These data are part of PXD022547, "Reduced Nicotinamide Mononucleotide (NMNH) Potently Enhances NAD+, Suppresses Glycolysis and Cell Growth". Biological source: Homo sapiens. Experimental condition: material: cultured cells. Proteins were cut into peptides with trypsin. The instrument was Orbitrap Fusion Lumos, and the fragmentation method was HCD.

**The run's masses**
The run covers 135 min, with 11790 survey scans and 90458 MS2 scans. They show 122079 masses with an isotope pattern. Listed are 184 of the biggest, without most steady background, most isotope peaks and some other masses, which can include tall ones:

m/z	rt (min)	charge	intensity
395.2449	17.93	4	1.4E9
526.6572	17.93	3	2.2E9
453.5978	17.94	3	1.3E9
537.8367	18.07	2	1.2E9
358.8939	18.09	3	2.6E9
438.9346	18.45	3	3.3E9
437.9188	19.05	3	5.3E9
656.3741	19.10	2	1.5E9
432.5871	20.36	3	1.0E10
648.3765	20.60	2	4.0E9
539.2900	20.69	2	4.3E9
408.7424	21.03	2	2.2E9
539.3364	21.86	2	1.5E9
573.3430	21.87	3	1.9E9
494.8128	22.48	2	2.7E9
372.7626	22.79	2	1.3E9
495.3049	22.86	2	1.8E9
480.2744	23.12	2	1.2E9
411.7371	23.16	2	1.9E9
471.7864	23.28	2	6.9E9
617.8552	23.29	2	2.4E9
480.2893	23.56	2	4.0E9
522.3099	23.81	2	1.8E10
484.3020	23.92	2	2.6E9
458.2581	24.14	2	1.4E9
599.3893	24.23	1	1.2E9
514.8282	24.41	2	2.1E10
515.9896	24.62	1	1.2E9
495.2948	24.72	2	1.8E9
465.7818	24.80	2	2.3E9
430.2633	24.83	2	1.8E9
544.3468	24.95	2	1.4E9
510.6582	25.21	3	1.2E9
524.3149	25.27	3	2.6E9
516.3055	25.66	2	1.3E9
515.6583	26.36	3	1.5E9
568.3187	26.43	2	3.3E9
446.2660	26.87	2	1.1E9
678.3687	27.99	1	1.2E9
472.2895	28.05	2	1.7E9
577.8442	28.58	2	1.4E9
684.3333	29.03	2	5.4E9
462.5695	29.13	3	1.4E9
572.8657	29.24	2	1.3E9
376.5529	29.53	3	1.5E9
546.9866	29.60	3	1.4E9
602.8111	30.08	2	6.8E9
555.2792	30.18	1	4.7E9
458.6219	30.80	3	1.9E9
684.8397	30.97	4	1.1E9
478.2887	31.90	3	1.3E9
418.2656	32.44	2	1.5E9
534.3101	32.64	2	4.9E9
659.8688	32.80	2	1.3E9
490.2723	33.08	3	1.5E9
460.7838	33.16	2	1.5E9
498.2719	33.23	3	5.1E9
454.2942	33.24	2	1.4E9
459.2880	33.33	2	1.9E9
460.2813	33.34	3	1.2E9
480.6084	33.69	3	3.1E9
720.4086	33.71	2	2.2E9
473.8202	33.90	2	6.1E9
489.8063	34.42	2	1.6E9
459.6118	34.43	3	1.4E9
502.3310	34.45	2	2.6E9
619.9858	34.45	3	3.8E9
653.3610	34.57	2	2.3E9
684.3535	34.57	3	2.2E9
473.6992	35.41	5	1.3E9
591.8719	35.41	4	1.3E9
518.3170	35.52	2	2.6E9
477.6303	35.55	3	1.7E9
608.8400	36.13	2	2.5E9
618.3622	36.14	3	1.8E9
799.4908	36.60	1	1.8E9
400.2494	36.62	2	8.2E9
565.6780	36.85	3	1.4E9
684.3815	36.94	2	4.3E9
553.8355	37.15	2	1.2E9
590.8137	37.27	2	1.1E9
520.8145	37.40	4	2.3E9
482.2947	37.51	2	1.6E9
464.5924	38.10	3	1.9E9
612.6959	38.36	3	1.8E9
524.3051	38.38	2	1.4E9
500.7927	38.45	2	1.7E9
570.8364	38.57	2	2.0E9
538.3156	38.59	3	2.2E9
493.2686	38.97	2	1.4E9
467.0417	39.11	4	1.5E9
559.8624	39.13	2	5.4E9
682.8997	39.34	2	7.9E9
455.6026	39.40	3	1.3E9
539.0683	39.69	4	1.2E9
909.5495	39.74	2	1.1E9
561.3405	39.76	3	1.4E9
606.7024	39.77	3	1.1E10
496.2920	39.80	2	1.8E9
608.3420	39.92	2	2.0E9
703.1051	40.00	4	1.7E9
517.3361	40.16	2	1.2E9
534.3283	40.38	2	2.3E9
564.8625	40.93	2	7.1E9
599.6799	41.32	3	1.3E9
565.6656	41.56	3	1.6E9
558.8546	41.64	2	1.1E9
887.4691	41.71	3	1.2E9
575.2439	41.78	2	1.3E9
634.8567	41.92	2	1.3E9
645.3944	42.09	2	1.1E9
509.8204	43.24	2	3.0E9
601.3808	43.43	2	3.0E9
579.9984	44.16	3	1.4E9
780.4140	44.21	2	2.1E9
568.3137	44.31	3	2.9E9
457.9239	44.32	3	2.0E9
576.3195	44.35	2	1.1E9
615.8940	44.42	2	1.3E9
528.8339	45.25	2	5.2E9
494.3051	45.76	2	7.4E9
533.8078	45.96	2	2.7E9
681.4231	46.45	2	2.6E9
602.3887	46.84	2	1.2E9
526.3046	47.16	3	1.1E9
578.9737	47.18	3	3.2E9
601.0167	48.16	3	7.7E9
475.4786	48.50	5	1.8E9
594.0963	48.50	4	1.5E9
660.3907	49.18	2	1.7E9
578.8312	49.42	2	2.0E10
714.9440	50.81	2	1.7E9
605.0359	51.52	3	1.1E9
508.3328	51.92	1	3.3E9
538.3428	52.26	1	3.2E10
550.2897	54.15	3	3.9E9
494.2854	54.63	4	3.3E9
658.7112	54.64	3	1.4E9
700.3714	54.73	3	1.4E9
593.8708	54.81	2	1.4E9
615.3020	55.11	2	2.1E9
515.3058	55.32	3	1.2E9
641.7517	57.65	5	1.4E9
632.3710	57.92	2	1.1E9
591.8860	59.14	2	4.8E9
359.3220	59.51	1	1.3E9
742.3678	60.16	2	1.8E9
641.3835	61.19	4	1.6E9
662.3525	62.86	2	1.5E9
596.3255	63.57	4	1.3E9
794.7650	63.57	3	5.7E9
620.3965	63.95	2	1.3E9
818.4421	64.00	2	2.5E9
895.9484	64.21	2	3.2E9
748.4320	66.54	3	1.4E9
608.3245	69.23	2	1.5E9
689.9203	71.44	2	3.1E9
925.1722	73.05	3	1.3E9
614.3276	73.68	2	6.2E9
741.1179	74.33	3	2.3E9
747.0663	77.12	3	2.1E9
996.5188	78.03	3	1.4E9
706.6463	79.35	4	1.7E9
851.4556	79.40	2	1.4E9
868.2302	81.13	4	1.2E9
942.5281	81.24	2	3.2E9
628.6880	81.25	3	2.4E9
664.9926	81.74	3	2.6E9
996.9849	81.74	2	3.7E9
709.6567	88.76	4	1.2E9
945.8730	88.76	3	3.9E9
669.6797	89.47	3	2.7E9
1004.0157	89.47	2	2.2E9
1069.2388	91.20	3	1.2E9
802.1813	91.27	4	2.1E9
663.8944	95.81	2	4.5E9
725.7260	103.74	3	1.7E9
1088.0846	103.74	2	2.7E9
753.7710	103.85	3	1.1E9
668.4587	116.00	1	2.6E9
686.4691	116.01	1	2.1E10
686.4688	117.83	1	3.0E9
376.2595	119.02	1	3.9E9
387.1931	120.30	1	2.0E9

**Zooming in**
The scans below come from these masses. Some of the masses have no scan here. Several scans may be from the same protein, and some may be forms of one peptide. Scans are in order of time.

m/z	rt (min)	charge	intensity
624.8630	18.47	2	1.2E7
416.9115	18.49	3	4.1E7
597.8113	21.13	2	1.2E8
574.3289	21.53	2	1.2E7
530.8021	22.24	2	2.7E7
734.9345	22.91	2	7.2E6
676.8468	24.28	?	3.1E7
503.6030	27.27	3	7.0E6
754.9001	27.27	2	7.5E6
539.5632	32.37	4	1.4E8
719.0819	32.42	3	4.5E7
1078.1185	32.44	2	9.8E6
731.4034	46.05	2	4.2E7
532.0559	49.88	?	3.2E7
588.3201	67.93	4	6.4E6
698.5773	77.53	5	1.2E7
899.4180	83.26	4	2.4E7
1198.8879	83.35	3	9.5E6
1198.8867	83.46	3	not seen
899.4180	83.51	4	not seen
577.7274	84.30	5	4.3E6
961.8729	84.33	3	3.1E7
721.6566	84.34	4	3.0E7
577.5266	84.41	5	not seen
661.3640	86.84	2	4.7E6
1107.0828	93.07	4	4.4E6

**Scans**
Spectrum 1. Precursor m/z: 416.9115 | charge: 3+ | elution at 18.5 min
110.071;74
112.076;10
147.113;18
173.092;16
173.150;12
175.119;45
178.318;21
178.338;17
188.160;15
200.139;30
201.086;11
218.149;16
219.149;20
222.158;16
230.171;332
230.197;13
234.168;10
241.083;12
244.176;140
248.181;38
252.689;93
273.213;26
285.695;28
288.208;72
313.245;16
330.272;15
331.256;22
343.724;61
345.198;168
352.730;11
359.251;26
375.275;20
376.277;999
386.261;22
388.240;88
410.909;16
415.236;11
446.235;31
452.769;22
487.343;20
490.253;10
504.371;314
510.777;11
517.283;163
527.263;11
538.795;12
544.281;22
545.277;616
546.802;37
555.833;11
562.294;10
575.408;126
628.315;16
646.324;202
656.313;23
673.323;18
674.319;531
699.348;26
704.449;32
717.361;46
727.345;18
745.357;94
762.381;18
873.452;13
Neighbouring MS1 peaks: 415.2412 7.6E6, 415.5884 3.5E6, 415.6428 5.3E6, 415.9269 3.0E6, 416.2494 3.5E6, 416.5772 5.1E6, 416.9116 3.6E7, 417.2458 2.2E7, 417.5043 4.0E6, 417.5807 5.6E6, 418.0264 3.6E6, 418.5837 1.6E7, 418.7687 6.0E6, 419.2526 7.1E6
Annotated peaks: [(173.09, "internal AE-28"), (201.09, "internal AE"), (230.17, "intact tag"), (343.72, "y4-18(2+)"), (345.20, "b1"), (352.73, "y4(2+)"), (359.25, "y1-17"), (376.28, "y1"), (388.24, "a2"), (410.91, "p-18(3+)"), (452.77, "y6(2+)"), (517.28, "a3"), (527.26, "b3-18"), (545.28, "b3"), (704.45, "y4"), (873.45, "b6")]
Peptide: [TMT6plex]-DAELQSK[TMT6plex] - 30%; alternatively [TMT6plex]-DAEQLSK[TMT6plex] - 30%

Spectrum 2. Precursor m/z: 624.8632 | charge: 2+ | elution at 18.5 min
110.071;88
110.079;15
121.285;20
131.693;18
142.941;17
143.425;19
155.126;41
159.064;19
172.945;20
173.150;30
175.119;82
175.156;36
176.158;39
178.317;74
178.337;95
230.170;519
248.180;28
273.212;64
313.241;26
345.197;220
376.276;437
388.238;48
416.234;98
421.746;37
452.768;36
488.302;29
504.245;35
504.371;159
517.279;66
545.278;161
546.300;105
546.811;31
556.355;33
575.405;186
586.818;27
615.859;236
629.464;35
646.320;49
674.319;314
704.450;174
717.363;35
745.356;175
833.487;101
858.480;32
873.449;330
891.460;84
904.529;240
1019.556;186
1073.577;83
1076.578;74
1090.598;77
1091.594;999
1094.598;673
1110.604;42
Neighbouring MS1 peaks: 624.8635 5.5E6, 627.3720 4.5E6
Annotated peaks: [(230.17, "intact tag"), (345.20, "b1"), (376.28, "y1"), (388.24, "a2"), (416.23, "b2"), (452.77, "y6(2+)"), (517.28, "a3"), (545.28, "b3"), (615.86, "p-18(2+)"), (704.45, "y4"), (833.49, "y5"), (873.45, "b6"), (904.53, "y6")]
Peptide: [TMT6plex]-DAEQLSK[TMT6plex] - 40%; alternatively [TMT6plex]-DAELQSK[TMT6plex] - 30%
Protein: Dual specificity protein phosphatase 22 (DUSP22, Q9NRW4), if the peptide is right

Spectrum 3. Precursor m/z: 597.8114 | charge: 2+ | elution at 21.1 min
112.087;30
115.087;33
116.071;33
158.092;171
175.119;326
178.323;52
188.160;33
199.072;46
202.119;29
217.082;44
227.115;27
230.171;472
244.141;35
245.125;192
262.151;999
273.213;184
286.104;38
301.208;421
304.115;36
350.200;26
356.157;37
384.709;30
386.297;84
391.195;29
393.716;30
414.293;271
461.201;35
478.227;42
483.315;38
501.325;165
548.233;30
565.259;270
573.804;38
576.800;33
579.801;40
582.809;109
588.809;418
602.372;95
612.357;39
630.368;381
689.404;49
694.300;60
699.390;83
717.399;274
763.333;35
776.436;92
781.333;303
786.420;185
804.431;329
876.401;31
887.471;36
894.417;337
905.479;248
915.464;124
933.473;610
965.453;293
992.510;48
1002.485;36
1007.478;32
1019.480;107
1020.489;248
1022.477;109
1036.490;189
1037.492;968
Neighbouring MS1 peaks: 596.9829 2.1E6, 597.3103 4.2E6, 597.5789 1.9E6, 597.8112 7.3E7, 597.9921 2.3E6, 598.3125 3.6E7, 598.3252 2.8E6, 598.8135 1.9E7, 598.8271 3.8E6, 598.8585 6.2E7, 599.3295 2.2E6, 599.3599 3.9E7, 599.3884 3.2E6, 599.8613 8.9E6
Annotated peaks: [(112.09, "immonium R-17"), (158.09, "y1-17"), (175.12, "y1"), (199.07, "internal SE-18"), (217.08, "internal SE"), (230.17, "intact tag"), (244.14, "y2-18"), (245.13, "y2-17"), (262.15, "y2"), (286.10, "internal SES-18"), (304.12, "internal SES"), (350.20, "b4-18(2+)"), (391.20, "y3"), (393.72, "b5-18(2+)"), (461.20, "y4-17"), (478.23, "y4"), (588.81, "p-18(2+)"), (689.40, "a4"), (699.39, "b4-18"), (717.40, "b4"), (776.44, "a5"), (786.42, "b5-18"), (804.43, "b5"), (905.48, "a6"), (915.46, "b6-18"), (933.47, "b6")]
Peptide: EK[TMT6plex]ETSESR - 45%; alternatively [TMT6plex]-ALMNGSESR as its M+1 isotope - 25%; alternatively [TMT6plex]-PTTTSSSER - 10%
Protein: Band 4.1-like protein 2 (EPB41L2, O43491), if the peptide is right

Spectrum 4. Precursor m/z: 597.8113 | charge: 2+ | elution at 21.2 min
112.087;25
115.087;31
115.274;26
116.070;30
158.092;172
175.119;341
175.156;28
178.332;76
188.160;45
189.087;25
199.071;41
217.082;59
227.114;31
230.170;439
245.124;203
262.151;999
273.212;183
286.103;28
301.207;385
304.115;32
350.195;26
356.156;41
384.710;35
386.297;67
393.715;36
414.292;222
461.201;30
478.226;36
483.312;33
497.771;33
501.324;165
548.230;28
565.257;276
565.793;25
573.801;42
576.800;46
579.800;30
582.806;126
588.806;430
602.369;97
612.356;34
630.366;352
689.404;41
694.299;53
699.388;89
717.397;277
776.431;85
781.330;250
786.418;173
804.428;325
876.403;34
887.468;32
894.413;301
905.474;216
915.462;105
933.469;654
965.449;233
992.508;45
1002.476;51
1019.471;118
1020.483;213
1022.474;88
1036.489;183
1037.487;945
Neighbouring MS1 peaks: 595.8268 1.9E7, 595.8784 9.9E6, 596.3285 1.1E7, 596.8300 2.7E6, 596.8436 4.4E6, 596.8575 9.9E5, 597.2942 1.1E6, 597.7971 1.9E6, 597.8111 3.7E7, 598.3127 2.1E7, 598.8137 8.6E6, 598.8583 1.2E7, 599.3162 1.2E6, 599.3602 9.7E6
Annotated peaks: [(112.09, "immonium R-17"), (158.09, "y1-17"), (175.12, "y1"), (230.17, "intact tag"), (245.12, "y2-17"), (262.15, "y2"), (286.10, "internal SES-18"), (304.12, "internal SES"), (350.20, "b4-18(2+)"), (393.72, "b5-18(2+)"), (461.20, "y4-17"), (478.23, "y4"), (588.81, "p-18(2+)"), (689.40, "a4"), (699.39, "b4-18"), (717.40, "b4"), (776.43, "a5"), (786.42, "b5-18"), (804.43, "b5"), (905.47, "a6"), (915.46, "b6-18"), (933.47, "b6")]
Peptide: EK[TMT6plex]ETSESR - 35%; alternatively [TMT6plex]-ALMNGSESR as its M+1 isotope - 25%; alternatively [TMT6plex]-PTTTSSSER - 15%
Protein: Band 4.1-like protein 2 (EPB41L2, O43491), if the peptide is right

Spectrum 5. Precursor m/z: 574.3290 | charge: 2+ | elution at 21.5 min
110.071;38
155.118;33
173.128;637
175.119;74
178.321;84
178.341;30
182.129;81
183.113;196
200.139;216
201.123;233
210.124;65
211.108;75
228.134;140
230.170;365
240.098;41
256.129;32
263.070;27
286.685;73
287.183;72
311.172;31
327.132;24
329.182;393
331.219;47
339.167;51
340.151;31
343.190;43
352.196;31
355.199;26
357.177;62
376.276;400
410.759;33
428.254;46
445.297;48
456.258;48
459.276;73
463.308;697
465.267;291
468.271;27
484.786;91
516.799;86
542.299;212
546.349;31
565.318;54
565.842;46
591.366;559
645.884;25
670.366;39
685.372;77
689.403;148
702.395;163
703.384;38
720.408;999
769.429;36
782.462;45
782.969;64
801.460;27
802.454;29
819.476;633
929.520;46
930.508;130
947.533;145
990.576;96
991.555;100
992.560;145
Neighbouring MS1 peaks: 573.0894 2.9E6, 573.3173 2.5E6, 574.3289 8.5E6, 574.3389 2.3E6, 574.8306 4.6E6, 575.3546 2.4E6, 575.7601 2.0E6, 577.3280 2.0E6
Annotated peaks: [(173.13, "a2"), (183.11, "b2-18"), (200.14, "internal VQ-28"), (201.12, "b2"), (228.13, "internal VQ"), (230.17, "intact tag"), (311.17, "b3-18"), (329.18, "b3"), (339.17, "internal QVE-18"), (352.20, "y4-17(2+)"), (357.18, "internal QVE"), (376.28, "y1"), (428.25, "b4"), (445.30, "y2-18"), (463.31, "y2"), (465.27, "y6-18(2+)"), (565.32, "p-18(2+)"), (591.37, "y3"), (702.40, "y4-18"), (703.38, "y4-17"), (720.41, "y4"), (801.46, "y5-18"), (802.45, "y5-17"), (819.48, "y5"), (929.52, "y6-18"), (930.51, "y6-17"), (947.53, "y6")]
Peptide: TVQVEQSK[TMT6plex] - 99%
Protein: Septin-7 (SEPTIN7, Q16181)

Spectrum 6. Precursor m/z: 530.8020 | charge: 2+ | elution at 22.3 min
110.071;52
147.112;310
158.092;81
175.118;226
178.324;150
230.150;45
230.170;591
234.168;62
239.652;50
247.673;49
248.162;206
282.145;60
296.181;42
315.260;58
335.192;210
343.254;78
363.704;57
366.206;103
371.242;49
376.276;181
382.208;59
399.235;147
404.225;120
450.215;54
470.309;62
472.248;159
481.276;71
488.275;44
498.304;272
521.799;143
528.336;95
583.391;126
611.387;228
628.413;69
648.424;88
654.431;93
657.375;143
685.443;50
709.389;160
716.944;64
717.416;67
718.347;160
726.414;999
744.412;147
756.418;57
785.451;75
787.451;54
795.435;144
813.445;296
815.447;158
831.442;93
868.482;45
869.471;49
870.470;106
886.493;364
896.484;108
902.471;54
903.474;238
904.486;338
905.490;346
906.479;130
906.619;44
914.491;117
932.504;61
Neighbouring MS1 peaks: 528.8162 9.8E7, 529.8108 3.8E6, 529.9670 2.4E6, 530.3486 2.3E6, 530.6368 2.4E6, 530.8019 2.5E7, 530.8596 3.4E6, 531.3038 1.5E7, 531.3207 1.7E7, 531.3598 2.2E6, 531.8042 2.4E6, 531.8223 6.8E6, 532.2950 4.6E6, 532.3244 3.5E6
Annotated peaks: [(158.09, "y1-17"), (175.12, "y1"), (230.17, "intact tag"), (315.26, "a1"), (343.25, "b1"), (404.23, "y4"), (521.80, "p-18(2+)"), (528.34, "b3"), (657.38, "b4"), (718.35, "y7"), (744.41, "b5"), (787.45, "a6"), (815.45, "b6"), (868.48, "b7-18"), (886.49, "b7")]
Peptide: [TMT6plex]-LGQESAAR - 98%
Protein: 2-oxoglutarate and iron-dependent oxygenase domain-containing protein 2 (OGFOD2, Q6N063)

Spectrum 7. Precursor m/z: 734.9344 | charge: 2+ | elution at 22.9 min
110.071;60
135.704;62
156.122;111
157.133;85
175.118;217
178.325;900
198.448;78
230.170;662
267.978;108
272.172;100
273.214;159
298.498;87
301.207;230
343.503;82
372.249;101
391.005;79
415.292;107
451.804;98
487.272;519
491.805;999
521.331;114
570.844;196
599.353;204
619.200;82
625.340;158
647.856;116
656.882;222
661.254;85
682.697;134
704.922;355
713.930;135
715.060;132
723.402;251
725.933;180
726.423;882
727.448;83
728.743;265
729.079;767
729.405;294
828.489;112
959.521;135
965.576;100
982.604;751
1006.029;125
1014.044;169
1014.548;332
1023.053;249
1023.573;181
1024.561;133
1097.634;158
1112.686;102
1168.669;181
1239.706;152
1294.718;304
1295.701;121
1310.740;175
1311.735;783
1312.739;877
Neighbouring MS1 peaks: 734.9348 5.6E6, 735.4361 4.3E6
Annotated peaks: [(175.12, "y1"), (230.17, "intact tag"), (272.17, "y2"), (273.21, "a1"), (301.21, "b1"), (372.25, "b2"), (487.27, "b3"), (491.81, "y8(2+)"), (570.84, "b8(2+)"), (599.35, "b9(2+)"), (625.34, "y7"), (725.93, "p-18(2+)"), (726.42, "p-17(2+)"), (965.58, "y8-17"), (982.60, "y8"), (1097.63, "y9"), (1168.67, "y10")]
Peptide: [TMT6plex]-AADK[TMT6plex]GPAAGPR - 99%
Protein: ATP-dependent RNA helicase DDX54 (DDX54, Q8TDD1)

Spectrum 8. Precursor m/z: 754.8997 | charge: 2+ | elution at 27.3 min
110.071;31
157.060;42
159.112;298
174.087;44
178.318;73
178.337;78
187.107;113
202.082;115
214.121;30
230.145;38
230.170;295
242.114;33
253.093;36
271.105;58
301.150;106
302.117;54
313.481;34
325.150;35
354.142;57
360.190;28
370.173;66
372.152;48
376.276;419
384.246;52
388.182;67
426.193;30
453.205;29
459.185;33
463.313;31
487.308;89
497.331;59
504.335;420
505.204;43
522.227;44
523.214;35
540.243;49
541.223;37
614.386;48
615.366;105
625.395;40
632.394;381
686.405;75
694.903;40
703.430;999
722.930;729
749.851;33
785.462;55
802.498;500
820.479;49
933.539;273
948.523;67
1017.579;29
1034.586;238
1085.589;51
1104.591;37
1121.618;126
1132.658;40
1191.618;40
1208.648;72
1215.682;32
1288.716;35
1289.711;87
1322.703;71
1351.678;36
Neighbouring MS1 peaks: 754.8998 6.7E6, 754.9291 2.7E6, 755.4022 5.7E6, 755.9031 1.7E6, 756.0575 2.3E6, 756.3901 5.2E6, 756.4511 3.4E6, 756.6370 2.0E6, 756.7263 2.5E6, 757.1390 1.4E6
Annotated peaks: [(159.11, "a2"), (174.09, "internal NS-28"), (187.11, "b2"), (202.08, "internal NS"), (214.12, "internal VN"), (230.17, "intact tag"), (301.15, "b3"), (360.19, "a4"), (370.17, "b4-18"), (376.28, "y1"), (388.18, "b4"), (487.31, "y2-17"), (504.34, "y2"), (614.39, "y3-18"), (615.37, "y3-17"), (632.39, "y3"), (686.41, "y4-17"), (703.43, "y4"), (802.50, "y5"), (933.54, "y6"), (1034.59, "y7"), (1104.59, "y8-17"), (1121.62, "y8"), (1191.62, "y9-17"), (1208.65, "y9"), (1322.70, "y10")]
Peptide: SVNSSTMVAQQK[TMT6plex] - 99%
Protein: Septin-7 (SEPTIN7, Q16181)

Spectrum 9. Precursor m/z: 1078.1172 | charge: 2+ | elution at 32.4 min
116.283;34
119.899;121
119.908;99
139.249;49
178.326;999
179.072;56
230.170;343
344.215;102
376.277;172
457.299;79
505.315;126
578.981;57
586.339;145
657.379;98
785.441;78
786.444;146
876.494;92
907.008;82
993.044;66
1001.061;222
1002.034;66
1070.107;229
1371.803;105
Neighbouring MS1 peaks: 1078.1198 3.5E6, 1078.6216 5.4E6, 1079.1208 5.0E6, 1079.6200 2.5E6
Annotated peaks: [(230.17, "intact tag"), (344.22, "b1"), (376.28, "y1"), (457.30, "b2"), (505.32, "y2"), (586.34, "b3"), (657.38, "b4"), (785.44, "b5"), (876.49, "y5")]
Peptide: [TMT6plex]-NLEAQHK[TMT6plex]ELEEK[TMT6plex] - 99%
Protein: Septin-7 (SEPTIN7, Q16181)

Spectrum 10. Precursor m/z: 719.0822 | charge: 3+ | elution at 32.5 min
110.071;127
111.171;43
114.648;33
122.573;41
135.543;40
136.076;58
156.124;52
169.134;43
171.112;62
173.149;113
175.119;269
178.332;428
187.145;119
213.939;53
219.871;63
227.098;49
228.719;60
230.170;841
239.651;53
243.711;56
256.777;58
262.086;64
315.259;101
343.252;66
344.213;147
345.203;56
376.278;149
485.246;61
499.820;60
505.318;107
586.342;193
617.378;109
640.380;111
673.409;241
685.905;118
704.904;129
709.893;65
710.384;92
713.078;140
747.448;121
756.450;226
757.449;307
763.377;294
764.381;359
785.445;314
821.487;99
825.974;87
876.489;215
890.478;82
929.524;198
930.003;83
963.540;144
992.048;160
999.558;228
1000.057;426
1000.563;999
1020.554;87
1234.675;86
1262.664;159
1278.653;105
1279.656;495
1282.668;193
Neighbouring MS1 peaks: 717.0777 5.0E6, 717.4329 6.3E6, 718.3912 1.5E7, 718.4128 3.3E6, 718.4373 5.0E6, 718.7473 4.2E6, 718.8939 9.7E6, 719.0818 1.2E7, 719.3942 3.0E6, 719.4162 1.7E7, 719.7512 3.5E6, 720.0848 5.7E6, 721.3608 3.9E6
The same neutral mass as scan 9, at another charge and at about the same time. The peaks in common include scan 9's b1, b3, b5, y1, y2 and y5.
Annotated peaks: [(110.07, "immonium H"), (230.17, "intact tag"), (344.21, "b1"), (376.28, "y1"), (505.32, "y2"), (586.34, "b3"), (617.38, "y6(2+)"), (640.38, "b7(2+)"), (685.91, "y7(2+)"), (704.90, "b8(2+)"), (713.08, "p-18(3+)"), (747.45, "y4"), (785.45, "b5"), (825.97, "b10(2+)"), (876.49, "y5"), (890.48, "b11(2+)")]
Peptide: [TMT6plex]-NLEAQHK[TMT6plex]ELEEK[TMT6plex] - 99%
Protein: Septin-7 (SEPTIN7, Q16181)

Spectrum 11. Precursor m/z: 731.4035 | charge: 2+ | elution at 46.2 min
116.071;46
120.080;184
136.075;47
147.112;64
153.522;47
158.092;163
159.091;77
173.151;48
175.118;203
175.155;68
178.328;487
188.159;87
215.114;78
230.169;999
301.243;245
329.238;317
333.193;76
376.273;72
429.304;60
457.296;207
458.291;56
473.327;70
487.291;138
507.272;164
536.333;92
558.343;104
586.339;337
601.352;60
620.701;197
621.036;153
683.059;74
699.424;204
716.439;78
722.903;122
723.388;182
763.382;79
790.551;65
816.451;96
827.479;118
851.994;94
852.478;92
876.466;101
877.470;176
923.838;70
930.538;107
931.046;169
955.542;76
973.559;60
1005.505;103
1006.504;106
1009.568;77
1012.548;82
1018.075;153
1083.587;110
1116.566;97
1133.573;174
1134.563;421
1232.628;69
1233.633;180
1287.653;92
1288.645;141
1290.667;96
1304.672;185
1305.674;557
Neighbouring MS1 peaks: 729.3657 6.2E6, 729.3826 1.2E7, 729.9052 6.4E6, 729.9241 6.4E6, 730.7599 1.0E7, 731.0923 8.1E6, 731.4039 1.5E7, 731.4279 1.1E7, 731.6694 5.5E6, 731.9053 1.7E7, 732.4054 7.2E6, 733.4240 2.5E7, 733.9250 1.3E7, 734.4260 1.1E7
Annotated peaks: [(120.08, "immonium F"), (158.09, "y1-17"), (175.12, "y1"), (215.11, "y2-17"), (230.17, "intact tag"), (301.24, "a1"), (329.24, "b1"), (429.30, "a2"), (457.30, "b2"), (507.27, "y5"), (558.34, "a3"), (586.34, "b3"), (699.42, "b4"), (763.38, "y7"), (827.48, "b5"), (876.47, "y8"), (955.54, "b6"), (1005.51, "y9"), (1006.50, "y9+i"), (1012.55, "b7"), (1083.59, "b8"), (1133.57, "y10")]
Peptide: [TMT6plex]-VQELQQGAFGR - 99%
Protein: ATP-dependent RNA helicase DDX54 (DDX54, Q8TDD1)

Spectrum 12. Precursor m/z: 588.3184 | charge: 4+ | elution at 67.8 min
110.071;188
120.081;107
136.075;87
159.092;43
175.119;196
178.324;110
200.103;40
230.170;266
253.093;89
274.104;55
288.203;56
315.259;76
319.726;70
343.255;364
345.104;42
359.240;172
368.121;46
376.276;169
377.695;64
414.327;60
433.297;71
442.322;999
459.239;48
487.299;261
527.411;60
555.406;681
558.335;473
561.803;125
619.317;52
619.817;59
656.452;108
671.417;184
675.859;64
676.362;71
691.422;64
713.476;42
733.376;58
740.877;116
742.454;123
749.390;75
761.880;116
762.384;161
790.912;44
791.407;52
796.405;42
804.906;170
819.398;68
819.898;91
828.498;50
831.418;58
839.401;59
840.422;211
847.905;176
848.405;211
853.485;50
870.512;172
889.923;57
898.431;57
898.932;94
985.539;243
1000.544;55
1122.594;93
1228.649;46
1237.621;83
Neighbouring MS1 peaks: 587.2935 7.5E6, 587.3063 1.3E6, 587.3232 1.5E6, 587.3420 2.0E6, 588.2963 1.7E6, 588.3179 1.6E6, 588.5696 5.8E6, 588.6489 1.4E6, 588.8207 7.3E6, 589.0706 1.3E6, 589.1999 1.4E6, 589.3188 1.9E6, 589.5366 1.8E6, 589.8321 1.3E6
Annotated peaks: [(110.07, "immonium H"), (175.12, "y1"), (200.10, "internal QA"), (230.17, "intact tag"), (253.09, "internal DH"), (274.10, "internal TGD"), (288.20, "y2"), (315.26, "a1"), (343.26, "b1"), (345.10, "internal GDGD"), (359.24, "y3"), (368.12, "internal DHD"), (414.33, "a2"), (442.32, "b2"), (487.30, "y4"), (527.41, "a3"), (555.41, "b3"), (558.34, "y5"), (561.80, "y10(2+)"), (619.32, "y11(2+)"), (619.82, "y11(2+)+i"), (656.45, "b4"), (671.42, "y6"), (675.86, "y12(2+)"), (676.36, "y12(2+)+i"), (713.48, "b5"), (733.38, "y13(2+)"), (740.88, "b12(2+)"), (742.45, "y7"), (761.88, "y14(2+)"), (762.38, "y14(2+)+i"), (804.91, "b13(2+)"), (819.40, "y15(2+)"), (819.90, "y15(2+)+i"), (828.50, "b6"), (831.42, "b14-18(2+)"), (839.40, "y16-17(2+)"), (840.42, "b14(2+)"), (847.91, "y16(2+)"), (848.41, "y16(2+)+i"), (853.49, "y8-17"), (870.51, "y8"), (889.92, "y17-17(2+)"), (898.43, "y17(2+)"), (898.93, "y17(2+)+i"), (985.54, "y9"), (1000.54, "b8"), (1122.59, "y10"), (1228.65, "b10"), (1237.62, "y11")]
Peptide: [TMT6plex]-IVITGDGDIDHDQALAQAIR - 99%
Protein: Band 4.1-like protein 2 (EPB41L2, O43491)

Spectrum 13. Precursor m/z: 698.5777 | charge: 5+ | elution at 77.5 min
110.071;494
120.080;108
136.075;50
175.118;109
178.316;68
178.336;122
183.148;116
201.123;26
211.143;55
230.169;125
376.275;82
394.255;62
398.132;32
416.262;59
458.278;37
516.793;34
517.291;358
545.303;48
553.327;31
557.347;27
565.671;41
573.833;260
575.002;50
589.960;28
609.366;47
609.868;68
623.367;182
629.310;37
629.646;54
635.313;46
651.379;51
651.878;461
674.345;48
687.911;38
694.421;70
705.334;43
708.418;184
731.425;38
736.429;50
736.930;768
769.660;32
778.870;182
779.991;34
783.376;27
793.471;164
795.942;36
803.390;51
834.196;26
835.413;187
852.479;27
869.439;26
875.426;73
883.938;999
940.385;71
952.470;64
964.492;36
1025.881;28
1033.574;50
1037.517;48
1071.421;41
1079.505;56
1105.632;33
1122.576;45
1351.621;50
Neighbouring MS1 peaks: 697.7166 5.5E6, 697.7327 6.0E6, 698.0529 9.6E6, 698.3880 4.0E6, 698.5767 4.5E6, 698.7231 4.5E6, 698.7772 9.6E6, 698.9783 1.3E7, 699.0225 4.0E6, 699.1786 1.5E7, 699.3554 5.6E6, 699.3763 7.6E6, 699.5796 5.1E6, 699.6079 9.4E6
Annotated peaks: [(110.07, "immonium H"), (120.08, "immonium F"), (175.12, "y1"), (183.15, "internal PL-28"), (211.14, "internal PL"), (230.17, "intact tag"), (394.26, "b3(2+)"), (416.26, "y3"), (517.29, "b5(2+)"), (545.30, "y4"), (573.83, "b6(2+)"), (575.00, "b12(3+)"), (623.37, "b7(2+)"), (635.31, "y15(3+)"), (651.88, "b8(2+)"), (674.35, "y5"), (705.33, "y11(2+)"), (708.42, "b9(2+)"), (736.93, "b10(2+)"), (778.87, "y12(2+)"), (793.47, "b11(2+)"), (803.39, "y6"), (835.41, "y13(2+)"), (875.43, "y14-17(2+)"), (883.94, "y14(2+)"), (952.47, "y15(2+)"), (1033.57, "b5"), (1037.52, "y17(2+)"), (1079.51, "y8"), (1122.58, "y19(2+)")]
Peptide: [TMT6plex]-AK[TMT6plex]EMDLVGLGLHPLFSSRFEEEELQR - 99%
Protein: ATP-dependent RNA helicase DDX54 (DDX54, Q8TDD1)

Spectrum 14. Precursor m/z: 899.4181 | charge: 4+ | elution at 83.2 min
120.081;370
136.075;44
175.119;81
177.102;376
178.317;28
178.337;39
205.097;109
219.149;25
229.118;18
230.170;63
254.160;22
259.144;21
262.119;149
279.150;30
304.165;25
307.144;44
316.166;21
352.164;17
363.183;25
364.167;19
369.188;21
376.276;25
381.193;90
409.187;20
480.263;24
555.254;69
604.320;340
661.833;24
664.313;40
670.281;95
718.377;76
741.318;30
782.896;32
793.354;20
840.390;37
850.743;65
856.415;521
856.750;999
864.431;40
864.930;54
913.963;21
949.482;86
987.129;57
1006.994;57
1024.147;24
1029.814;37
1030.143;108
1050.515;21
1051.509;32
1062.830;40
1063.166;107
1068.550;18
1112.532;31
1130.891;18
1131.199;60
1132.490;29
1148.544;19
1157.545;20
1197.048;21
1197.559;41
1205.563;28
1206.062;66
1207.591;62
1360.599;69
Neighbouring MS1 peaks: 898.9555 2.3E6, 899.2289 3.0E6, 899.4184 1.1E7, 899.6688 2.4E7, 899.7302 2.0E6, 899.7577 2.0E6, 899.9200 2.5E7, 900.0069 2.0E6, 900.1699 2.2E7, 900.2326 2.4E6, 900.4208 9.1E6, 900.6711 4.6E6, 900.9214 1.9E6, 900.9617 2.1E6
Annotated peaks: [(120.08, "immonium F"), (136.08, "immonium Y"), (175.12, "y1"), (177.10, "a2"), (205.10, "b2"), (229.12, "internal VE"), (230.17, "intact tag"), (254.16, "internal PR"), (262.12, "b3"), (304.17, "y2"), (352.16, "internal FGF"), (369.19, "internal DPR"), (381.19, "a4"), (409.19, "b4"), (555.25, "internal PRDAD"), (604.32, "y8(2+)"), (661.83, "y9(2+)"), (664.31, "y5"), (670.28, "internal PRDADD"), (718.38, "y10(2+)"), (782.90, "y11(2+)"), (793.35, "y6"), (856.42, "y20(3+)"), (856.75, "y20(3+)+i"), (864.43, "y12(2+)"), (864.93, "y12(2+)+i"), (913.96, "y13(2+)"), (949.48, "y14(2+)"), (1006.99, "y15(2+)"), (1029.81, "y24(3+)"), (1030.14, "y24(3+)+i"), (1062.83, "y25(3+)"), (1063.17, "y25(3+)+i"), (1148.54, "y18-18(2+)"), (1157.55, "y18(2+)")]
Peptide: GFGFVEFEDPRDADDAVYELDGK[TMT6plex]ELC[Carbamidomethyl]SER - 99%
Protein: Serine/arginine-rich splicing factor 5 (SRSF5, Q13243)

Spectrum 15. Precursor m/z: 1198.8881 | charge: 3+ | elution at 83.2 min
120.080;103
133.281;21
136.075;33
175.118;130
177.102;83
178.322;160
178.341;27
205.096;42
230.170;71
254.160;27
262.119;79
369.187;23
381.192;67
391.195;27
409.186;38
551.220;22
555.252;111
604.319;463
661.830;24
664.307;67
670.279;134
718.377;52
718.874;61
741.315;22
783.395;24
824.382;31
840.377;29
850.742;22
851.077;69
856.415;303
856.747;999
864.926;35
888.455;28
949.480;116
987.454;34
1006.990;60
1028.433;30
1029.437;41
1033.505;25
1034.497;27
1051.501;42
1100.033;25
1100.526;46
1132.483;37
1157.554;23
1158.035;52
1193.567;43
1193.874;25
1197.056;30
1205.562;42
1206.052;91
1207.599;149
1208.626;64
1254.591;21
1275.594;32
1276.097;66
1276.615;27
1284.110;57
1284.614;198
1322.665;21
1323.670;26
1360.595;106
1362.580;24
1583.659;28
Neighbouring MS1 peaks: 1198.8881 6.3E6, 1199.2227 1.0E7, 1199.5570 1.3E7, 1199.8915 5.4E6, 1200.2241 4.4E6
Same neutral mass as scan 14, at another charge and at about the same time. The peaks in common include scan 14's y1, y5, y8(2+), y9(2+), y10(2+), y14(2+), y15(2+) and y18(2+).
Annotated peaks: [(120.08, "immonium F"), (136.08, "immonium Y"), (175.12, "y1"), (177.10, "a2"), (205.10, "b2"), (230.17, "intact tag"), (262.12, "b3"), (369.19, "internal DPR"), (381.19, "a4"), (391.20, "y3"), (409.19, "b4"), (551.22, "y4"), (555.25, "internal PRDAD"), (604.32, "y8(2+)"), (661.83, "y9(2+)"), (664.31, "y5"), (670.28, "internal PRDADD"), (718.38, "y10(2+)"), (718.87, "y10(2+)+i"), (949.48, "y14(2+)"), (1006.99, "y15(2+)"), (1028.43, "b9"), (1100.03, "y17(2+)"), (1100.53, "y17(2+)+i"), (1157.55, "y18(2+)"), (1275.59, "y20-17(2+)"), (1276.10, "y20-17(2+)+i"), (1284.11, "y20(2+)"), (1322.67, "y9"), (1323.67, "y9+i")]
Peptide: GFGFVEFEDPRDADDAVYELDGK[TMT6plex]ELC[Carbamidomethyl]SER - 99%
Protein: Serine/arginine-rich splicing factor 5 (SRSF5, Q13243)

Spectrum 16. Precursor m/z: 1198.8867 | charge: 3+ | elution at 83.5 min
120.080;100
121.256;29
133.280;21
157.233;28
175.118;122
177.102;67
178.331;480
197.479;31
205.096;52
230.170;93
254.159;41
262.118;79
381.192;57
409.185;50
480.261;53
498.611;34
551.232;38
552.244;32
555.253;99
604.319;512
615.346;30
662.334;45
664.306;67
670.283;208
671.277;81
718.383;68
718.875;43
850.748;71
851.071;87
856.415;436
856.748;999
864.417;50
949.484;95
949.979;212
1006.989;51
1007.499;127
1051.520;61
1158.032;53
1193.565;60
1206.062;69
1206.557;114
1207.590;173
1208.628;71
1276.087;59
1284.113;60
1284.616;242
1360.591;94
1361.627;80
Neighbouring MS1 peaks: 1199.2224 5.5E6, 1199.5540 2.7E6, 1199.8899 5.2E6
Same precursor as scan 15 and at about the same time. Recurring here: that scan's b4, y1, y5, y8(2+), y10(2+), y14(2+), y15(2+) and y20(2+).
Annotated peaks: [(120.08, "immonium F"), (175.12, "y1"), (177.10, "a2"), (205.10, "b2"), (230.17, "intact tag"), (262.12, "b3"), (381.19, "a4"), (409.19, "b4"), (555.25, "internal PRDAD"), (604.32, "y8(2+)"), (664.31, "y5"), (718.38, "y10(2+)"), (864.42, "y12(2+)"), (949.48, "y14(2+)"), (949.98, "y14(2+)+i"), (1006.99, "y15(2+)"), (1284.11, "y20(2+)")]
Peptide: GFGFVEFEDPRDADDAVYELDGK[TMT6plex]ELC[Carbamidomethyl]SER - 90%
Protein: Serine/arginine-rich splicing factor 5 (SRSF5, Q13243)

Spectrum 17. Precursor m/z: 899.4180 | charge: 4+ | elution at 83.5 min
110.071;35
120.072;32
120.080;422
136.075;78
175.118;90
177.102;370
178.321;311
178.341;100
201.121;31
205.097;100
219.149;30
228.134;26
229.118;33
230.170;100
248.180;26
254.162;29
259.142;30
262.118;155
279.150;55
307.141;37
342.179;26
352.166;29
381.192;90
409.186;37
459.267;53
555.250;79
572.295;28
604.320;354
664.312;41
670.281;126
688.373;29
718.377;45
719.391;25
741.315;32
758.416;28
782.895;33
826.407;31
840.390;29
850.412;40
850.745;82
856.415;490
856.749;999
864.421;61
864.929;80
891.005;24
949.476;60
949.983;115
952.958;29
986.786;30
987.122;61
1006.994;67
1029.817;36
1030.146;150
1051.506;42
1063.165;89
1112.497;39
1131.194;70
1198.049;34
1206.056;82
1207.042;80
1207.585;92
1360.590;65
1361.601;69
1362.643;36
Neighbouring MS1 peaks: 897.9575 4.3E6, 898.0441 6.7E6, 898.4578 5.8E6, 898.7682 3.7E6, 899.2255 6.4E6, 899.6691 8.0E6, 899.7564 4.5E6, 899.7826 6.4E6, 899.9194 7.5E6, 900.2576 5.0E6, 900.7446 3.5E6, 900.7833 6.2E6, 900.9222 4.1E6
Same precursor as scan 14 and at about the same time. Recurring here: that scan's y8(2+), y10(2+), y11(2+), y12(2+), y14(2+), y15(2+), y20(3+) and y24(3+).
Annotated peaks: [(120.08, "immonium F"), (136.08, "immonium Y"), (175.12, "y1"), (177.10, "a2"), (205.10, "b2"), (230.17, "intact tag"), (262.12, "b3"), (352.17, "internal FGF"), (381.19, "a4"), (409.19, "b4"), (555.25, "internal PRDAD"), (604.32, "y8(2+)"), (664.31, "y5"), (670.28, "internal PRDADD"), (718.38, "y10(2+)"), (782.90, "y11(2+)"), (856.42, "y20(3+)"), (856.75, "y20(3+)+i"), (864.42, "y12(2+)"), (864.93, "y12(2+)+i"), (949.48, "y14(2+)"), (949.98, "y14(2+)+i"), (986.79, "y23(3+)"), (987.12, "y23(3+)+i"), (1006.99, "y15(2+)"), (1029.82, "y24(3+)")]
Peptide: GFGFVEFEDPRDADDAVYELDGK[TMT6plex]ELC[Carbamidomethyl]SER - 99%
Protein: Serine/arginine-rich splicing factor 5 (SRSF5, Q13243)

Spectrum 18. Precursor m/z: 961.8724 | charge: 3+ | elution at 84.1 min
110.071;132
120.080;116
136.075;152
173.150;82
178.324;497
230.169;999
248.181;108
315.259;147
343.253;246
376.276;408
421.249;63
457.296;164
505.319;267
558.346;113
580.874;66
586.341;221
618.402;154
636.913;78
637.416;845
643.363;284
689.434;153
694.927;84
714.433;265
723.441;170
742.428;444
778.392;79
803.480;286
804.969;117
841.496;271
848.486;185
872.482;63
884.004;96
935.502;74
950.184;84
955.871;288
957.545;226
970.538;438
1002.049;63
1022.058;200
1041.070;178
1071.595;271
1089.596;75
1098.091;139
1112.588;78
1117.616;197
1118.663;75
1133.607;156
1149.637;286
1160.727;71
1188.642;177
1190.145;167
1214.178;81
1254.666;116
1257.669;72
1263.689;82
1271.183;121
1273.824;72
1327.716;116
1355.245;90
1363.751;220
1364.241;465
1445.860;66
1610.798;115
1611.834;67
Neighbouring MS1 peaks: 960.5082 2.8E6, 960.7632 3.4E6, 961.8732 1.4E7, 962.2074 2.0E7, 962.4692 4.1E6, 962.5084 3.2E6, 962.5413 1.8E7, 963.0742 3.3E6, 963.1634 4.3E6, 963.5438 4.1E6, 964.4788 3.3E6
Annotated peaks: [(120.08, "immonium F"), (136.08, "immonium Y"), (230.17, "intact tag"), (315.26, "a1"), (343.25, "b1"), (376.28, "y1"), (457.30, "b2"), (505.32, "y2"), (558.35, "a3"), (580.87, "y6(2+)"), (586.34, "b3"), (618.40, "y3"), (637.42, "y7(2+)"), (643.36, "b4"), (689.43, "y4"), (694.93, "y8(2+)"), (714.43, "y9-18(2+)"), (723.44, "y9(2+)"), (742.43, "b5"), (803.48, "y5"), (804.97, "y10(2+)"), (841.50, "b6"), (848.49, "y11(2+)"), (884.00, "y12(2+)"), (955.87, "p-18(3+)"), (957.55, "y13(2+)"), (970.54, "b7"), (1022.06, "y14(2+)"), (1041.07, "b15(2+)"), (1071.60, "y15(2+)"), (1098.09, "b16(2+)"), (1117.62, "b8"), (1133.61, "b17(2+)"), (1149.64, "y17(2+)"), (1160.73, "y6"), (1188.64, "b9"), (1190.15, "b18(2+)"), (1254.67, "b19(2+)"), (1257.67, "b10-18"), (1271.18, "y19(2+)"), (1273.82, "y7"), (1445.86, "y9"), (1610.80, "b13")]
Peptide: [TMT6plex]-LNEGVVEFASYGDLK[TMT6plex]NAIEK[TMT6plex] - 99%
Protein: Serine/arginine-rich splicing factor 5 (SRSF5, Q13243)

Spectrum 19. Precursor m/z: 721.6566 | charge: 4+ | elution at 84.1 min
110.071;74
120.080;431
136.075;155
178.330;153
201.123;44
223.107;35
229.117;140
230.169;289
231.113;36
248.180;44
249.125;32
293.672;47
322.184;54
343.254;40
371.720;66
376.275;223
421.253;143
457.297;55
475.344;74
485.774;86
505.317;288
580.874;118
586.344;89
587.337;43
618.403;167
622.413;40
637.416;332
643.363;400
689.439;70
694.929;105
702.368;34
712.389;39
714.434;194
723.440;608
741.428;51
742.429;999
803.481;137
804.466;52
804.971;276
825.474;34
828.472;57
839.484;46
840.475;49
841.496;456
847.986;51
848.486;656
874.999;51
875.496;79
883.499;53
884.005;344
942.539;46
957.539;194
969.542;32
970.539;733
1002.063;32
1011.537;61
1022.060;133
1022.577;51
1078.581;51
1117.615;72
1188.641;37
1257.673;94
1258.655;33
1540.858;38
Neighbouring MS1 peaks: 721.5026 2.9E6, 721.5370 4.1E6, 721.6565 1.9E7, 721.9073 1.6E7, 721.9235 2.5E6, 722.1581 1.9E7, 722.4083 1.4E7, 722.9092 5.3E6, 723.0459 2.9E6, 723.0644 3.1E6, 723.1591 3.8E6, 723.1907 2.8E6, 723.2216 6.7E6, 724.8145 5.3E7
The same neutral mass as scan 18, at another charge and at about the same time. Recurring here: that scan's y7(2+), y8(2+), y9(2+), y10(2+), y11(2+), y12(2+), y13(2+) and y14(2+).
Annotated peaks: [(120.08, "immonium F"), (136.08, "immonium Y"), (201.12, "internal VE-28"), (229.12, "internal VE"), (230.17, "intact tag"), (343.25, "b1"), (376.28, "y1"), (457.30, "b2"), (505.32, "y2"), (580.87, "y6(2+)"), (586.34, "b3"), (618.40, "y3"), (637.42, "y7(2+)"), (643.36, "b4"), (689.44, "y4"), (694.93, "y8(2+)"), (714.43, "y9-18(2+)"), (723.44, "y9(2+)"), (742.43, "b5"), (803.48, "y5"), (804.97, "y10(2+)"), (839.48, "y11-18(2+)"), (841.50, "b6"), (848.49, "y11(2+)"), (875.00, "y12-18(2+)"), (875.50, "y12-17(2+)"), (884.01, "y12(2+)"), (942.54, "a7"), (957.54, "y13(2+)"), (970.54, "b7"), (1022.06, "y14(2+)"), (1117.62, "b8"), (1188.64, "b9"), (1257.67, "b10-18"), (1258.66, "b10-17")]
Peptide: [TMT6plex]-LNEGVVEFASYGDLK[TMT6plex]NAIEK[TMT6plex] - 99%
Protein: Serine/arginine-rich splicing factor 5 (SRSF5, Q13243)

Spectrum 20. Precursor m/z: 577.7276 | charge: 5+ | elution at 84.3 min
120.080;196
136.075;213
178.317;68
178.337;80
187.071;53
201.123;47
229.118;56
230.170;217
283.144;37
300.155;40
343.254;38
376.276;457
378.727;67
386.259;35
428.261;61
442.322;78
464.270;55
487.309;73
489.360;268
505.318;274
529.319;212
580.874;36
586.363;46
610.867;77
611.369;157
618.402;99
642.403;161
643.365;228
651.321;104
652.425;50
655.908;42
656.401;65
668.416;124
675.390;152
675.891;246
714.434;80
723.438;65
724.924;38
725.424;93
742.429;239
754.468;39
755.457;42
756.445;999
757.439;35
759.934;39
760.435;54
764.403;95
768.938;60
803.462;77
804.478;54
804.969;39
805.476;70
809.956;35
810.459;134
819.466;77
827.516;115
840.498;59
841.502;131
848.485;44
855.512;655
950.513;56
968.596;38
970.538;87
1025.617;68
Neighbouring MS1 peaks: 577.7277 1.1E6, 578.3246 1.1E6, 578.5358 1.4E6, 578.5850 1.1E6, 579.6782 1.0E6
Annotated peaks: [(120.08, "immonium F"), (136.08, "immonium Y"), (230.17, "intact tag"), (343.25, "b1"), (376.28, "y1"), (487.31, "y2-18"), (505.32, "y2"), (580.87, "y6(2+)"), (618.40, "y3"), (643.37, "b4"), (714.43, "y9-18(2+)"), (723.44, "y9(2+)"), (742.43, "b5"), (804.97, "y10(2+)"), (805.48, "y10(2+)+i"), (841.50, "b6"), (848.49, "y11(2+)"), (970.54, "b7")]
Peptide: [TMT6plex]-LNEGVVEFASYGDLK[TMT6plex]NAIEK[TMT6plex] as its M+1 isotope - 99%
Protein: Serine/arginine-rich splicing factor 5 (SRSF5, Q13243)

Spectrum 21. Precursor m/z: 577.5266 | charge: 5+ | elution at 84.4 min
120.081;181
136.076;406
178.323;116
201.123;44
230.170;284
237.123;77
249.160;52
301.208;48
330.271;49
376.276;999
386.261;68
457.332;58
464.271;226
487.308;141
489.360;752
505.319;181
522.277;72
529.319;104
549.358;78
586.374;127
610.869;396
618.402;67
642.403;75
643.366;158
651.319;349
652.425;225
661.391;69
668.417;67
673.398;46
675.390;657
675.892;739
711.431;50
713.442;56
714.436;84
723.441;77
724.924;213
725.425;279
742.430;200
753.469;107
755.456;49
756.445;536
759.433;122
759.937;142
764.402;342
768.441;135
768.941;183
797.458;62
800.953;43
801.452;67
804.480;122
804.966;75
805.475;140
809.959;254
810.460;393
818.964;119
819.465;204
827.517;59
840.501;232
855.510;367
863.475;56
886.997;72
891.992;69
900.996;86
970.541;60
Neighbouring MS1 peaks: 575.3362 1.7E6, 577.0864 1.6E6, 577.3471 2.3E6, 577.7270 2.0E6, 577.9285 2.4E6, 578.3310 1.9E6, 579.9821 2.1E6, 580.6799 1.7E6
The same neutral mass as scan 19, at another charge and at about the same time. Recurring here: scan 19's b4, b5, b7, y1, y2, y3, y9(2+) and y10(2+).
Annotated peaks: [(120.08, "immonium F"), (136.08, "immonium Y"), (230.17, "intact tag"), (376.28, "y1"), (487.31, "y2-18"), (505.32, "y2"), (586.37, "internal DLK[TMT6plex]"), (618.40, "y3"), (643.37, "b4"), (714.44, "y9-18(2+)"), (723.44, "y9(2+)"), (742.43, "b5"), (804.97, "y10(2+)"), (970.54, "b7")]
Peptide: [TMT6plex]-LNEGVVEFASYGDLK[TMT6plex]NAIEK[TMT6plex] - 90%
Protein: Serine/arginine-rich splicing factor 5 (SRSF5, Q13243)

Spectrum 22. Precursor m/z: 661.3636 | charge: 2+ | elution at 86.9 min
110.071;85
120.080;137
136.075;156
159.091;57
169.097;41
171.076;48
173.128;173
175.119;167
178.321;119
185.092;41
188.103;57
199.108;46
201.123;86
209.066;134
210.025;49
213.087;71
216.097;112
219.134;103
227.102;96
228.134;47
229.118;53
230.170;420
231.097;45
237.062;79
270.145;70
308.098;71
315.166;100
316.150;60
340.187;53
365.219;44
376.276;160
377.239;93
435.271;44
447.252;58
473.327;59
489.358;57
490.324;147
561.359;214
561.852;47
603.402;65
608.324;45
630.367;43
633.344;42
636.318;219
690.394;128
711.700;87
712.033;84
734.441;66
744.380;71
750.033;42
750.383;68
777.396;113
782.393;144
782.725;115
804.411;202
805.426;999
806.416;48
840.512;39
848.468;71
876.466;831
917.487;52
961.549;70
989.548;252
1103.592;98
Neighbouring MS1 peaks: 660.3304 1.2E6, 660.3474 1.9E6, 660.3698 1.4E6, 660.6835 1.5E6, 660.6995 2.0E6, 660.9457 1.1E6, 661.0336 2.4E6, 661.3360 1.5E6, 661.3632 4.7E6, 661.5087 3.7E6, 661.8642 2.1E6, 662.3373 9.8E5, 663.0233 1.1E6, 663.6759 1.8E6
Annotated peaks: [(120.08, "immonium F"), (188.10, "internal NT-28"), (201.12, "y2-18"), (216.10, "internal NT"), (219.13, "y2"), (228.13, "internal LN"), (230.17, "intact tag"), (315.17, "y3-18"), (316.15, "y3-17"), (377.24, "b1"), (490.32, "b2"), (561.36, "b3"), (805.43, "b5"), (848.47, "a6"), (876.47, "b6"), (961.55, "a7"), (989.55, "b7"), (1103.59, "b8")]
Peptide: [TMT6plex]-FLAEDALNTV - 99%
Protein: Epithelial discoidin domain-containing receptor 1 (DDR1, Q08345)

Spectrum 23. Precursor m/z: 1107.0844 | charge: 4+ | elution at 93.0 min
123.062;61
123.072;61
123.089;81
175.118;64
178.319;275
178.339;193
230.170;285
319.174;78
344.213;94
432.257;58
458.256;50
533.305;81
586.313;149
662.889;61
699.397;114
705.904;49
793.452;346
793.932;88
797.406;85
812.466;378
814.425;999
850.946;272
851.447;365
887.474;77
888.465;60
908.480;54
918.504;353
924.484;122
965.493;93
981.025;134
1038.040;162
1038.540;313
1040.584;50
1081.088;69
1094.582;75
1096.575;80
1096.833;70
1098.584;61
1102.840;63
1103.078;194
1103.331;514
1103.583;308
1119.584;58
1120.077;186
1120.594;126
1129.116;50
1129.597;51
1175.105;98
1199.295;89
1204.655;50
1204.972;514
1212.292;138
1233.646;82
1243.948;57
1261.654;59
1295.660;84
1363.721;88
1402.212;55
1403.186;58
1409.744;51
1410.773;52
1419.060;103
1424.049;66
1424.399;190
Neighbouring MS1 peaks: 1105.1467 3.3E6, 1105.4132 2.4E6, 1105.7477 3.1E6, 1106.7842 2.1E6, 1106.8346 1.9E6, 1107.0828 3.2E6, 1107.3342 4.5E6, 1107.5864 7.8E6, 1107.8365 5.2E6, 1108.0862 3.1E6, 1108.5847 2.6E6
Annotated peaks: [(175.12, "y1"), (230.17, "intact tag"), (319.17, "y3"), (344.21, "b1"), (432.26, "y4"), (458.26, "b2"), (533.31, "y5"), (586.31, "b3"), (699.40, "b4"), (793.45, "y7"), (797.41, "b5-17"), (812.47, "y13(2+)"), (814.43, "b5"), (850.95, "b11(2+)"), (851.45, "b11(2+)+i"), (908.48, "y8"), (918.50, "y15(2+)"), (924.48, "b12(2+)"), (965.49, "y9"), (981.03, "b13(2+)"), (1038.04, "b14(2+)"), (1038.54, "b14(2+)+i"), (1094.58, "b15(2+)"), (1102.84, "p-17(4+)"), (1119.58, "y18(2+)"), (1295.66, "b18(2+)")]
Peptide: [TMT6plex]-NNQLDPTSK[TMT6plex]EDFLNIC[Carbamidomethyl]IEPDTISK[TMT6plex]GDFITIGSR - 99%
Protein: Acylglycerol kinase, mitochondrial (AGK, Q53H12)

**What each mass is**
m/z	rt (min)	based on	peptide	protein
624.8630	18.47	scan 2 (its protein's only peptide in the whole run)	[TMT6plex]-DAEQLSK[TMT6plex] (only a guess)	DUSP22, if the peptide is right (rests on one peptide)
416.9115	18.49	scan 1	[TMT6plex]-DAELQSK[TMT6plex] (only a guess)	-
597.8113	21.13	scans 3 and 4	EK[TMT6plex]ETSESR (only a guess)	EPB41L2, if the peptide is right
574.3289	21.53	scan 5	TVQVEQSK[TMT6plex]	SEPTIN7
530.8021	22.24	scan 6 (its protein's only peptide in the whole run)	[TMT6plex]-LGQESAAR	OGFOD2 (rests on one peptide)
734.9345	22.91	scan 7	[TMT6plex]-AADK[TMT6plex]GPAAGPR	DDX54
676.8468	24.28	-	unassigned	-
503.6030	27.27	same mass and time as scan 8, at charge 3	SVNSSTMVAQQK[TMT6plex]	SEPTIN7
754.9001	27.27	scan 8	SVNSSTMVAQQK[TMT6plex]	SEPTIN7
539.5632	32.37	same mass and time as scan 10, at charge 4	[TMT6plex]-NLEAQHK[TMT6plex]ELEEK[TMT6plex]	SEPTIN7
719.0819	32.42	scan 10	[TMT6plex]-NLEAQHK[TMT6plex]ELEEK[TMT6plex]	SEPTIN7
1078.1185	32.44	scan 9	[TMT6plex]-NLEAQHK[TMT6plex]ELEEK[TMT6plex]	SEPTIN7
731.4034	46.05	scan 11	[TMT6plex]-VQELQQGAFGR	DDX54
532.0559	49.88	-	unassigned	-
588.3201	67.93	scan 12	[TMT6plex]-IVITGDGDIDHDQALAQAIR	EPB41L2
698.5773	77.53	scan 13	[TMT6plex]-AK[TMT6plex]EMDLVGLGLHPLFSSRFEEEELQR	DDX54
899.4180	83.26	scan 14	GFGFVEFEDPRDADDAVYELDGK[TMT6plex]ELC[Carbamidomethyl]SER	SRSF5
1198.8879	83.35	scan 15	GFGFVEFEDPRDADDAVYELDGK[TMT6plex]ELC[Carbamidomethyl]SER	SRSF5
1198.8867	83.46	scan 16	GFGFVEFEDPRDADDAVYELDGK[TMT6plex]ELC[Carbamidomethyl]SER	SRSF5
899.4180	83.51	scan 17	GFGFVEFEDPRDADDAVYELDGK[TMT6plex]ELC[Carbamidomethyl]SER	SRSF5
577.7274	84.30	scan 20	[TMT6plex]-LNEGVVEFASYGDLK[TMT6plex]NAIEK[TMT6plex] as its M+1 isotope	SRSF5
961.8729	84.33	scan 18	[TMT6plex]-LNEGVVEFASYGDLK[TMT6plex]NAIEK[TMT6plex]	SRSF5
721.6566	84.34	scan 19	[TMT6plex]-LNEGVVEFASYGDLK[TMT6plex]NAIEK[TMT6plex]	SRSF5
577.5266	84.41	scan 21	[TMT6plex]-LNEGVVEFASYGDLK[TMT6plex]NAIEK[TMT6plex]	SRSF5
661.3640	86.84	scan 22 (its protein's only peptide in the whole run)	[TMT6plex]-FLAEDALNTV	DDR1 (rests on one peptide)
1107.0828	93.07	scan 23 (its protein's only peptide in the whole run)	[TMT6plex]-NNQLDPTSK[TMT6plex]EDFLNIC[Carbamidomethyl]IEPDTISK[TMT6plex]GDFITIGSR	AGK (rests on one peptide)

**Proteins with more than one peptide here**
- Scans 5, 8, 9 and 10: 3 peptides of Septin-7 (SEPTIN7, Q16181). These scans cover residues 14-25, 90-97 and 389-400 of its 437 residues.
- Scans 7, 11 and 13: 3 peptides of ATP-dependent RNA helicase DDX54 (DDX54, Q8TDD1). These scans cover residues 2-12, 534-559 and 858-868 of its 881 residues.
- Scans 14, 15, 16, 17, 18, 19, 20 and 21: 2 peptides of Serine/arginine-rich splicing factor 5 (SRSF5, Q13243). These scans cover residues 38-66 and 144-163 of its 272 residues.